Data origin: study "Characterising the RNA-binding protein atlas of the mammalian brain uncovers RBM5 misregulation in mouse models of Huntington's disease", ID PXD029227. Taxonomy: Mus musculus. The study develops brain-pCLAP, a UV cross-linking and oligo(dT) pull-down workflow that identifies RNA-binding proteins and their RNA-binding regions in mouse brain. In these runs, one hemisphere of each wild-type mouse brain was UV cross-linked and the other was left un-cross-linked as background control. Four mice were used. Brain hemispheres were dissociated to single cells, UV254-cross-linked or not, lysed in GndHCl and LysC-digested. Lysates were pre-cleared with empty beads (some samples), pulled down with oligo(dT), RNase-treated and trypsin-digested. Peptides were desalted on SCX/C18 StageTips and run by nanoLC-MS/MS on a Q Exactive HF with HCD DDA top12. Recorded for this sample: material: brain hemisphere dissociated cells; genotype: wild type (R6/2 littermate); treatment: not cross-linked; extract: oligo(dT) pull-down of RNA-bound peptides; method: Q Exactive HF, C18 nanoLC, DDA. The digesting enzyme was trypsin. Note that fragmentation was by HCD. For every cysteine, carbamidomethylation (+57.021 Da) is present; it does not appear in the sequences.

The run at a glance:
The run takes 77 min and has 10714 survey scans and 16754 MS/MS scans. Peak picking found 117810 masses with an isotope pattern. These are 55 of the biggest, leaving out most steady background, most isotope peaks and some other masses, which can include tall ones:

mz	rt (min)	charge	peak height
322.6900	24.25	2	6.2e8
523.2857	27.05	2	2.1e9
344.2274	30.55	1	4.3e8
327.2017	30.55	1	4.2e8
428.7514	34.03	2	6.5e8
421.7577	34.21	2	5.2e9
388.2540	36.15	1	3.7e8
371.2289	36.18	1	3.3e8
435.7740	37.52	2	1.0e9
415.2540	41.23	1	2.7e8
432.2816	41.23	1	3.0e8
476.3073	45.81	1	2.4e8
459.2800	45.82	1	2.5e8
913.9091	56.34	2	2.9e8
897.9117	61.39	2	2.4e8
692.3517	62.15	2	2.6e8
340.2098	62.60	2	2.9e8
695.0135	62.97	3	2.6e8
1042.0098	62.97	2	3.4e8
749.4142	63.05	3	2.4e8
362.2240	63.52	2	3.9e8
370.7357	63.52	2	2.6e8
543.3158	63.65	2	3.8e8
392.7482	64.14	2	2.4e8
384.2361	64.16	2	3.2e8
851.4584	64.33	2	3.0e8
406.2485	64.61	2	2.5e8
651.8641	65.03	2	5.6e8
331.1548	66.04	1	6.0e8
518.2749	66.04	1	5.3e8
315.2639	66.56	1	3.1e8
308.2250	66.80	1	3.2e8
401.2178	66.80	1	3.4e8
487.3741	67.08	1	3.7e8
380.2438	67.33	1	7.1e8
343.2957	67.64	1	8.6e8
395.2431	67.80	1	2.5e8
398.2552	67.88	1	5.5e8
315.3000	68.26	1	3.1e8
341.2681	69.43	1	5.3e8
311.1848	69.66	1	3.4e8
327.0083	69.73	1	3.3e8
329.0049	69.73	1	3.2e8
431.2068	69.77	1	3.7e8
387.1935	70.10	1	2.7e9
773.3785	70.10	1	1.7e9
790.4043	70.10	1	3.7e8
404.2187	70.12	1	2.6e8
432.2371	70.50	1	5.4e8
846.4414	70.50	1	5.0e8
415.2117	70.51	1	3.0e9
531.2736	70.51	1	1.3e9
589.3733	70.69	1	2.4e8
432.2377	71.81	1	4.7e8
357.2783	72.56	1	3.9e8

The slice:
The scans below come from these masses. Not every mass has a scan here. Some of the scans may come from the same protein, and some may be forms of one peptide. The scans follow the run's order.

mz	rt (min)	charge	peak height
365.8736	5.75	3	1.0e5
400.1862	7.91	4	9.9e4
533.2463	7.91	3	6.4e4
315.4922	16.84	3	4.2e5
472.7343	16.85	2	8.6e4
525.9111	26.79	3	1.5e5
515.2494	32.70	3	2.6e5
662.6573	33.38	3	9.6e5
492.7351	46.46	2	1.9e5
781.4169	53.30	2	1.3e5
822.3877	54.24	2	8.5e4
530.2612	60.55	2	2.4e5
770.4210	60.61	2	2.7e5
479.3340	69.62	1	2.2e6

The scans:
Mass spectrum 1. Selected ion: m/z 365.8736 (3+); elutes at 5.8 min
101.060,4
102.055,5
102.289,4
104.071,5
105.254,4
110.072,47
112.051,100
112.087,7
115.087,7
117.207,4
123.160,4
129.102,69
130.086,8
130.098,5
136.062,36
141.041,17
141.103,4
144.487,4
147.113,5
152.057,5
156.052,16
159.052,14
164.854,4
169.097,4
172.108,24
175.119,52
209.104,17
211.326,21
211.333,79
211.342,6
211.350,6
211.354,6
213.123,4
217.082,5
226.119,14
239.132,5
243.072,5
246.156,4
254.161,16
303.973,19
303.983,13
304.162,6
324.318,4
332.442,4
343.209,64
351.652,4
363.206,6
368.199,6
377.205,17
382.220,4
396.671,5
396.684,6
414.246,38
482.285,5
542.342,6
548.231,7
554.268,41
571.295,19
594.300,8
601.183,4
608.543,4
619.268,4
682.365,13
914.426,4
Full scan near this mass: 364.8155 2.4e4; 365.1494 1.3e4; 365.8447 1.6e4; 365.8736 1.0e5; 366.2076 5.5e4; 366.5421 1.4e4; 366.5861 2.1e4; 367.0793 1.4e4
Fragment ions: y1 +R 175.119 | y2 +A 246.156 | y3 +P 343.209 | y3^2 172.108 | y4 +A 414.246 | y5 +K 542.342 | b2 +RP 254.161 | b3 +Q 382.220 | b5 +GD 554.268 | b6 +K 682.365 | b7^2 +A 377.205 | b7-H2O^2 368.199 | Imm-R-NH3 112.087
Peptide call: RPQGDKAPAR
Probability correct: 99%
Protein: Dystroglycan 1 (Dag1, Q62165)

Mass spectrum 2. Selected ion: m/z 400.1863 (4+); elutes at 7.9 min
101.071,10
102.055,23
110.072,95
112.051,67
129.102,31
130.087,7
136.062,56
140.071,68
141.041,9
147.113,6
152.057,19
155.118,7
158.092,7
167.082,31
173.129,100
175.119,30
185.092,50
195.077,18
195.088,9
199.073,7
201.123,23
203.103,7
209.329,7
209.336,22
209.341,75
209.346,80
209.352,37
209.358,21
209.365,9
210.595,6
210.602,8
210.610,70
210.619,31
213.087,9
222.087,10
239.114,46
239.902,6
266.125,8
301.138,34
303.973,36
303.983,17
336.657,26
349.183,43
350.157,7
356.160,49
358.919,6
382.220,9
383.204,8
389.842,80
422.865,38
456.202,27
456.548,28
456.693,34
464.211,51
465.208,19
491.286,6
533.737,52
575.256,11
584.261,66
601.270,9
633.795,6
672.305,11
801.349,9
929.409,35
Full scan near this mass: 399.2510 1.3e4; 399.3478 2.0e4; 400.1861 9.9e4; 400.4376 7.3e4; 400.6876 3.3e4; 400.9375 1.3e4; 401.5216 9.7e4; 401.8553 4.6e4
Fragment ions: y1 +R 175.119 | y3 +SS 349.183 | y4 +D 464.211 | y5 +H 601.270 | y5^2 301.138 | y6 +A 672.305 | y6^2 336.657 | y7 +E 801.349 | y8 +Q 929.409 | y8^2 465.208 | y9^2 +H 533.737 | y9^3 356.160 | y10^2 +T 584.261 | y10^3 389.842 | y11^2 +V 633.795 | y11^3 422.865 | y12^3 +T 456.548 | y1-NH3 158.092 | y8-H2O^2 456.202 | y8-NH3^2 456.693 | y10-H2O^2 575.256 | b2-H2O 213.087 | a1 102.055 | a2 203.103 | int(TV-CO) 173.129 | int(TV) 201.123 | int(TH) 239.114 | int(HQ) 266.125 | Imm-Q 101.071 | Imm-H 110.072
Peptide call: ETTVTHQEAHDSSR
Probability correct: 99%
Protein: HCLS1-associated protein X-1 (Hax1, O35387)

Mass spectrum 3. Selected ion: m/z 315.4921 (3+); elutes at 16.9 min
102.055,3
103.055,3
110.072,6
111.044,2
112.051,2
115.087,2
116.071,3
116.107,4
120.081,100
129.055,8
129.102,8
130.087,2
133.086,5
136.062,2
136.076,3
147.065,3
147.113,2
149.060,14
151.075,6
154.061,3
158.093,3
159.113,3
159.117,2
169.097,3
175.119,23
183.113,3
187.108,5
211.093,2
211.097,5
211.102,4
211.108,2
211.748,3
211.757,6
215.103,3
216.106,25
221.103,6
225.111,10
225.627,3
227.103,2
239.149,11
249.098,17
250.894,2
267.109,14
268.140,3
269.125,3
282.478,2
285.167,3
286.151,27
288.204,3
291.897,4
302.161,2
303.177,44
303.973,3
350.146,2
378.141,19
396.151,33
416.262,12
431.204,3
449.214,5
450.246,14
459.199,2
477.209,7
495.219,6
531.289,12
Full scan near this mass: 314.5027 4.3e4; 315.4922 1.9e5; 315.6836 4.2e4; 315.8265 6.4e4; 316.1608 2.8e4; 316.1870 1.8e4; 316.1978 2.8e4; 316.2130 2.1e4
Fragment ions: y1 +R 175.119 | y2 +Q 303.177 | y3 +F 450.246 | y3^2 225.627 | b2 +EH 267.109 | b3 +E 396.151 | b4 +V 495.219 | y1-NH3 158.093 | y2-H2O 285.167 | y2-NH3 286.151 | b2-H2O 249.098 | b3-H2O 378.141 | b4-H2O 477.209 | a1 102.055 | Imm-H 110.072 | Imm-F 120.081
Peptide call: EHEVFQR
Probability correct: 98%
Protein: DnaJ homolog subfamily A member 2 (Dnaja2, Q9QYJ0)

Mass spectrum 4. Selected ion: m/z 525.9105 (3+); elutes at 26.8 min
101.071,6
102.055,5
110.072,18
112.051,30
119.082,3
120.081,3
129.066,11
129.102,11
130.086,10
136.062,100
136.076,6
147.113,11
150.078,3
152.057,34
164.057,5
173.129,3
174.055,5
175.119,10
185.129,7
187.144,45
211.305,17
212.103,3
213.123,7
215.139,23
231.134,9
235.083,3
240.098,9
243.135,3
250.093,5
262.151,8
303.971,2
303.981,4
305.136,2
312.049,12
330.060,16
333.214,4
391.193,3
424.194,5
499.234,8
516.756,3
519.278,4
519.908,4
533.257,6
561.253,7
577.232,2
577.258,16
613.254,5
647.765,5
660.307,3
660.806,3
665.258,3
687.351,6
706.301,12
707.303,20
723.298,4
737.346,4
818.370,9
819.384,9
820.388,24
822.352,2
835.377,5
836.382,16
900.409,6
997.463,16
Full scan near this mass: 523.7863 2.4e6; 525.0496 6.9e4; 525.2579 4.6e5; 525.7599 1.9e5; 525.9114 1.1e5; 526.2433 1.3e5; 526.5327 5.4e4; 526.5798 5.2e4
Fragment ions: y1 +K 147.113 | y3 +SV 333.214 | y5 +AD 519.278 | y6 +W(diox) 737.346 | y7 +Y 900.409 | y8 +P 997.463 | y8^2 499.234 | y11^2 +ANH 660.307 | y1-H2O 129.102 | y1-NH3 130.086 | b2-NH3 240.098 | b4-H2O 424.194 | b5-H2O 561.253 | b7-NH3 822.352 | b10-H2O^2 613.254 | b12-H2O^2 706.301 | a1 101.071 | precursor-H2O^3 519.908 | int(PYW(diox)AD) 665.258 | Imm-H 110.072 | Imm-Y 136.076 | y11^2 iso1 660.806
Peptide call: QQANHPYW(diox)ADSVK
Probability correct: 90%
Protein: DNA topoisomerase 3-beta-1 (Top3b, Q9Z321)

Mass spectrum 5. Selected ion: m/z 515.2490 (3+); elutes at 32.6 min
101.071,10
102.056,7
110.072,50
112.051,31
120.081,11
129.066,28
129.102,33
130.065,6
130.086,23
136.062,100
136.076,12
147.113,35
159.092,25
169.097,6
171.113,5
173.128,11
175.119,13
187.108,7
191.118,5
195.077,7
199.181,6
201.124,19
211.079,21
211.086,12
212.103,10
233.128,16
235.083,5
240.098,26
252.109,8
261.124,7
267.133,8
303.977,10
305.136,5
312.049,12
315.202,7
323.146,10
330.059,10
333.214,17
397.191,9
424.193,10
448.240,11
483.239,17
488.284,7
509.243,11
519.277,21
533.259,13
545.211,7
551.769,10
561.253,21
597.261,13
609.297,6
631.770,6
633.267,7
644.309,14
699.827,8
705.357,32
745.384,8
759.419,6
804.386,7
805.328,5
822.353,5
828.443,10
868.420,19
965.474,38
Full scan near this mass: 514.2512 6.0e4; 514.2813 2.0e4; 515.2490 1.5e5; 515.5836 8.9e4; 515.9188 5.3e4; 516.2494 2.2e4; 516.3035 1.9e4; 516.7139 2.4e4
Relative to scan 4, this peptide measures about 31.98 Da lighter. Shared peaks include scan 4's y1, y3 and y5. Moved by the same mass, divided by the ion's charge: that scan's y6 to 705.357, y7 to 868.420, y8 to 965.474, y8^2 to 483.239, y11^2 to 644.309.
Fragment ions: y1 +K 147.113 | y3 +SV 333.214 | y4 +D 448.240 | y5 +A 519.277 | y6 +W 705.357 | y7 +Y 868.420 | y8 +P 965.474 | y8^2 483.239 | y9^2 +H 551.769 | y11^2 +AN 644.309 | y1-H2O 129.102 | y1-NH3 130.086 | y3-H2O 315.202 | y12-NH3^2 699.827 | b2-NH3 240.098 | b4-H2O 424.193 | b5-H2O 561.253 | b7-NH3 822.353 | b10-H2O^2 597.261 | a1 101.071 | precursor-H2O^3 509.243 | int(SV-H2O) 169.097 | int(SV) 187.108 | int(PY-CO) 233.128 | int(NH) 252.109 | int(PY) 261.124 | int(ANH) 323.146 | int(PYWAD) 633.267 | Imm-H 110.072 | Imm-Y 136.076 | Imm-W 159.092
Peptide call: QQANHPYWADSVK
Probability correct: 99%
Protein: DNA topoisomerase 3-beta-1 (Top3b, Q9Z321)

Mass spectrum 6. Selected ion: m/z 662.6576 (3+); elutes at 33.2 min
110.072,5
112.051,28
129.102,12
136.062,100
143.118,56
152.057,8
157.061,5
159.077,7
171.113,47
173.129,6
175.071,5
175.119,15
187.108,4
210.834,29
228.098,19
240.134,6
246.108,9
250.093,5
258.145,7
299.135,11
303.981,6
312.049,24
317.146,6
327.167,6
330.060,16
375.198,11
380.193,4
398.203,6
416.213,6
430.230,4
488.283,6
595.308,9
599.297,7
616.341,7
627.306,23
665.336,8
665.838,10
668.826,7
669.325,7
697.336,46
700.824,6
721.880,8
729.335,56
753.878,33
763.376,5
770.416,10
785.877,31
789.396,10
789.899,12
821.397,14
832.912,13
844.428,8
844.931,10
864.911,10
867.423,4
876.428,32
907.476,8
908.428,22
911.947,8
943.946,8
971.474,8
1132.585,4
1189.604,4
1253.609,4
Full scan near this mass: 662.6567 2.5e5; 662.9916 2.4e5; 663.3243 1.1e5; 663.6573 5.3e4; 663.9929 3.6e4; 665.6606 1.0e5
Fragment ions: y1 +R 175.119 | y3 +AE 375.198 | y4 +I 488.283 | y5 +Q 616.341 | y6 +M(ox) 763.376 | y8 +HA 971.474 | y11 +GPQ 1253.609 | y11^2 627.306 | y12^2 +M(ox) 700.824 | y13^2 +G 729.335 | y14^2 +L 785.877 | y15^2 +A 821.397 | y16^2 +S 864.911 | y17^2 +S 908.428 | y18^2 +A 943.946 | b2 +VA 171.113 | b3 +S 258.145 | b5 +SA 416.213 | y7-CH4SO 770.416 | y8-CH4SO 907.476 | y10-CH4SO 1132.585 | y11-CH4SO 1189.604 | y11-CH4SO^2 595.308 | y12-CH4SO^2 668.826 | y13-CH4SO^2 697.336 | y14-CH4SO^2 753.878 | y15-CH4SO^2 789.396 | y16-CH4SO^2 832.912 | y17-CH4SO^2 876.428 | y18-CH4SO^2 911.947 | b3-H2O 240.134 | b4-H2O 327.167 | b5-H2O 398.203 | a2 143.118 | int(SS-H2O) 157.061 | int(AS) 159.077 | int(SS) 175.071 | int(ASS-H2O) 228.098 | int(ASS) 246.108 | int(ASSA) 317.146 | Imm-H 110.072 | y12-CH4SO^2 iso1 669.325 | y15-CH4SO^2 iso1 789.899
Peptide call: VASSALGM(ox)GPQHAM(ox)QIAER
Probability correct: 99%
Protein: DNA topoisomerase 3-beta-1 (Top3b, Q9Z321)

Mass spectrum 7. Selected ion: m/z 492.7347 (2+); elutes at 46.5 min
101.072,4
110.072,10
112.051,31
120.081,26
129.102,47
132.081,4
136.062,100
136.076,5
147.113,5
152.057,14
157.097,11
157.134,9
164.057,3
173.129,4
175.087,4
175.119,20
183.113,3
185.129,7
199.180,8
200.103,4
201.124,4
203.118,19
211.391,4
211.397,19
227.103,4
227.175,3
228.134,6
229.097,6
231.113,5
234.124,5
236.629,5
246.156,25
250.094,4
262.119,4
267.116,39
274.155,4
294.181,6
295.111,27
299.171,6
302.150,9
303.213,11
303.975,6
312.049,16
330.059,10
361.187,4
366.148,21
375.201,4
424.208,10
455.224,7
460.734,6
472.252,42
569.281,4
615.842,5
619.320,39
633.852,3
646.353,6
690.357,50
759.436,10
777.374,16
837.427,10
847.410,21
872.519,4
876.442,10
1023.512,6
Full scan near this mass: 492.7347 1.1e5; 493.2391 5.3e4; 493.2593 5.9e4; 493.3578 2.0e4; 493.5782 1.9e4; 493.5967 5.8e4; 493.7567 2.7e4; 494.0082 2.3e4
Fragment ions: y1 +R 175.119 | y2 +A 246.156 | y3 +E 375.201 | y4 +P 472.252 | y4^2 236.629 | y5 +F 619.320 | y6 +A 690.357 | y7 +F 837.427 | b2 +M(ox)F 295.111 | b3 +A 366.148 | y4-NH3 455.224 | b2-CH4SO 231.113 | b3-CH4SO 302.150 | a2 267.116 | precursor-CH4SO^2 460.734 | Imm-F 120.081
Peptide call: M(ox)FAFPEAR
Probability correct: 99%
Protein: Transmembrane protein 132B (Tmem132b, F7BAB2)
Further peaks fit a co-eluting peptide: GVAINFVTEEDKR, 3+, precursor 493.26. Ions: b2 157.097 | b3 228.134 | y2 303.213 | y6 777.374 | y7 876.442 | y8 1023.512

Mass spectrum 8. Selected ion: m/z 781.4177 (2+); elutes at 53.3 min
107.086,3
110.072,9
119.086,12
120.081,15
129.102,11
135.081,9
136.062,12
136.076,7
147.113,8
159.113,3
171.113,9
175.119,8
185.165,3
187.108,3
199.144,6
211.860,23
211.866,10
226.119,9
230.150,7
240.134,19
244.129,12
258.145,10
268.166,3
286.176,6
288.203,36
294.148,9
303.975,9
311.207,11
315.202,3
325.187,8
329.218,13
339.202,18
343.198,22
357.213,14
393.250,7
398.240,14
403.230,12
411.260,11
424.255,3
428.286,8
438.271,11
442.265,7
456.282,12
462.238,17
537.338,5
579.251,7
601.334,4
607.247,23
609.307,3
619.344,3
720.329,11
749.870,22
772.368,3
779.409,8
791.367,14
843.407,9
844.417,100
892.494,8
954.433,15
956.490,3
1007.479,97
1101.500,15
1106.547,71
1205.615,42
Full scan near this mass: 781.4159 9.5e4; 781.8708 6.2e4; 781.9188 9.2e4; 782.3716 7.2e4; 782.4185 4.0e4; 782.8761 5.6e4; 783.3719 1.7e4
Fragment ions: y1 +R 175.119 | y2 +L 288.203 | y3 +D 403.230 | y7 844.417 | y8 +Y 1007.479 | y9 +V 1106.547 | y10 +V 1205.615 | b2 +IG 171.113 | b3 +S 258.145 | b4 +V 357.213 | b5 +V 456.282 | b3-H2O 240.134 | b4-H2O 339.202 | b5-H2O 438.271 | b6-H2O 537.338 | a3 230.150 | a4 329.218 | a5 428.286 | int(SV-CO) 159.113 | int(SV) 187.108 | int(VV) 199.144 | int(GSV-H2O) 226.119 | int(GSV) 244.129 | int(SVV-H2O) 268.166 | int(SVV) 286.176 | int(GSVV) 343.198 | Imm-Y 136.076
Peptide call: IGSVVVYPTQDDLR
Probability correct: 99%
Protein: Transmembrane protein 132B (Tmem132b, F7BAB2)

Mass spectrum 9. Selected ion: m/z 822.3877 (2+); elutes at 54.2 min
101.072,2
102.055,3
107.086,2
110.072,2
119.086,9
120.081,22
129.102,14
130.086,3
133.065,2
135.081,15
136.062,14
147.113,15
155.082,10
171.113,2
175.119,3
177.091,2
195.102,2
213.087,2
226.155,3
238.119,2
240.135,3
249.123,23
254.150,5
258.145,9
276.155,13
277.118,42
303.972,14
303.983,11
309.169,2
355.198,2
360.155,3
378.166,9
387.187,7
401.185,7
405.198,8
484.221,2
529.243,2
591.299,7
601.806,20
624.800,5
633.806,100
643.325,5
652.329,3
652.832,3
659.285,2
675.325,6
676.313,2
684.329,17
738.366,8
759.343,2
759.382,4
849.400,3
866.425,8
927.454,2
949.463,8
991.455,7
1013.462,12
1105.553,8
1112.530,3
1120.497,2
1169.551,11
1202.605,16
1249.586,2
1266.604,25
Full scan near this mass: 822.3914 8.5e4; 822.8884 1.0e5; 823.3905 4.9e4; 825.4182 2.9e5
Fragment ions: y1 +K 147.113 | y2 +E 276.155 | y3 +E 405.198 | y5 +SV 591.299 | y6 +F 738.366 | y7 +Q 866.425 | y8 +M(ox) 1013.462 | y9 +V 1112.530 | y10 +G 1169.551 | y11 +P 1266.604 | y11^2 633.806 | y12^2 +T 684.329 | b2 +FE 277.118 | b3 +T 378.166 | y1-H2O 129.102 | y1-NH3 130.086 | y2-H2O 258.145 | y3-H2O 387.187 | y7-NH3 849.400 | y8-CH4SO 949.463 | y10-CH4SO 1105.553 | y11-CH4SO 1202.605 | y11-NH3 1249.586 | y11-CH4SO^2 601.806 | y11-H2O^2 624.800 | y12-CH4SO^2 652.329 | y12-H2O^2 675.325 | b3-H2O 360.155 | a2 249.123 | int(PG) 155.082 | int(PGV) 254.150 | int(TPGV) 355.198 | int(PGVM(ox)) 401.185 | int(PGVM(ox)Q) 529.243 | int(PGVM(ox)QF) 676.313 | Imm-Q 101.072 | Imm-E 102.055 | Imm-F 120.081 | y12-CH4SO^2 iso1 652.832
Peptide call: FETPGVM(ox)QFSVEEK
Probability correct: 99%
Protein: 2-oxoglutarate dehydrogenase-like, mitochondrial (Ogdhl, E9Q7L0)

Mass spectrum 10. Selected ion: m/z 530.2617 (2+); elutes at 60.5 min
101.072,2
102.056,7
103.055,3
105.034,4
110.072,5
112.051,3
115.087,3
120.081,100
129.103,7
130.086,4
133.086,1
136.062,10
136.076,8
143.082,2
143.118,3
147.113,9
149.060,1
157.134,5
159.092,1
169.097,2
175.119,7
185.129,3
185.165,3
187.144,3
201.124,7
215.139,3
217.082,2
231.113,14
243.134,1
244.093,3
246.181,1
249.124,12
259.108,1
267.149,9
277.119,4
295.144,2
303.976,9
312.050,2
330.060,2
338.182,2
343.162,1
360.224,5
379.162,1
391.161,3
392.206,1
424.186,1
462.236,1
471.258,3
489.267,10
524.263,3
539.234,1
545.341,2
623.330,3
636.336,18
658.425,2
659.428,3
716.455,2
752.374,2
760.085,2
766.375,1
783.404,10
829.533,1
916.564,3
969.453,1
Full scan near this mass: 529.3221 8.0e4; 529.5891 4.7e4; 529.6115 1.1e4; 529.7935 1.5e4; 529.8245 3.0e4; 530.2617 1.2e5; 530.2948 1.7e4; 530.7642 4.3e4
Fragment ions: y1 +K 147.113 | y2 +V 246.181 | y3 +N 360.224 | y4 +E 489.267 | y5 +F 636.336 | y6 +F 783.404 | y6^2 392.206 | b2 +EF 277.119 | b3 +F 424.186 | y1-H2O 129.103 | y1-NH3 130.086 | y4-H2O 471.258 | y6-NH3 766.375 | b2-H2O 259.108 | a1 102.056 | a2 249.124 | int(EN) 244.093 | int(FF-CO) 267.149 | int(FF) 295.144 | int(ENV) 343.162 | int(FEN) 391.161 | Imm-F 120.081
Peptide call: EFFFENVK
Probability correct: 99%
Protein: Inositol polyphosphate 5-phosphatase OCRL (Ocrl, Q6NVF0)

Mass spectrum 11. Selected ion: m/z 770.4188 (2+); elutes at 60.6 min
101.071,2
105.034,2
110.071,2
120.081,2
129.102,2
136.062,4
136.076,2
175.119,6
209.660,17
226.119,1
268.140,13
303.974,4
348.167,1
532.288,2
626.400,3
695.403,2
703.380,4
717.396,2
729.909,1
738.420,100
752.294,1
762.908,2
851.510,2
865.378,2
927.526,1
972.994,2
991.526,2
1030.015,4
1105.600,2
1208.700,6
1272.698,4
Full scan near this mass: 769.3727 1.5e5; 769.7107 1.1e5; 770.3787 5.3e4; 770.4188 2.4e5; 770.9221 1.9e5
Fragment ions: y1 +R 175.119 | y8 991.526 | y11 +PLA 1272.698 | b2 +(pyro)-QR 268.140 | b10 1105.600 | y8-CH4SO 927.526 | y11-CH4SO 1208.700 | b3-NH3 348.167 | b5-NH3 532.288 | precursor-CH4SO^2 738.420 | Imm-Q 101.071
Peptide call: (pyro)-QRPLALNTVEM(ox)LR
Probability correct: 90%
Protein: DNA topoisomerase 3-beta-1 (Top3b, Q9Z321)

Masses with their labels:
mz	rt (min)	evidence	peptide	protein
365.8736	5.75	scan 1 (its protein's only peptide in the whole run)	RPQGDKAPAR	Dag1 (rests on one peptide)
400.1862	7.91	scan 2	ETTVTHQEAHDSSR	Hax1
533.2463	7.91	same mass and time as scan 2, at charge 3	ETTVTHQEAHDSSR	Hax1
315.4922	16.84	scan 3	EHEVFQR	Dnaja2
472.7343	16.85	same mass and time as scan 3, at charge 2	EHEVFQR	Dnaja2
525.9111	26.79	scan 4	QQANHPYW(diox)ADSVK	Top3b
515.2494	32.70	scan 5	QQANHPYWADSVK	Top3b
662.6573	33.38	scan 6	VASSALGM(ox)GPQHAM(ox)QIAER	Top3b
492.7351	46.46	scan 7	M(ox)FAFPEAR	Tmem132b
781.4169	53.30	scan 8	IGSVVVYPTQDDLR	Tmem132b
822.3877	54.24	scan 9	FETPGVM(ox)QFSVEEK	Ogdhl
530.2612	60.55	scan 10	EFFFENVK	Ocrl
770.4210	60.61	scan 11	(pyro)-QRPLALNTVEM(ox)LR	Top3b
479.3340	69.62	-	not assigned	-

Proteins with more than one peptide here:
- Scans 4, 5, 6 and 11: 3 peptides of DNA topoisomerase 3-beta-1 (Top3b, Q9Z321). These scans cover residues 296-327 and 356-368 of its 862 residues.
- Scans 7 and 8: 2 peptides of Transmembrane protein 132B (Tmem132b, F7BAB2). These scans cover residues 164-171 and 262-275 of its 1078 residues.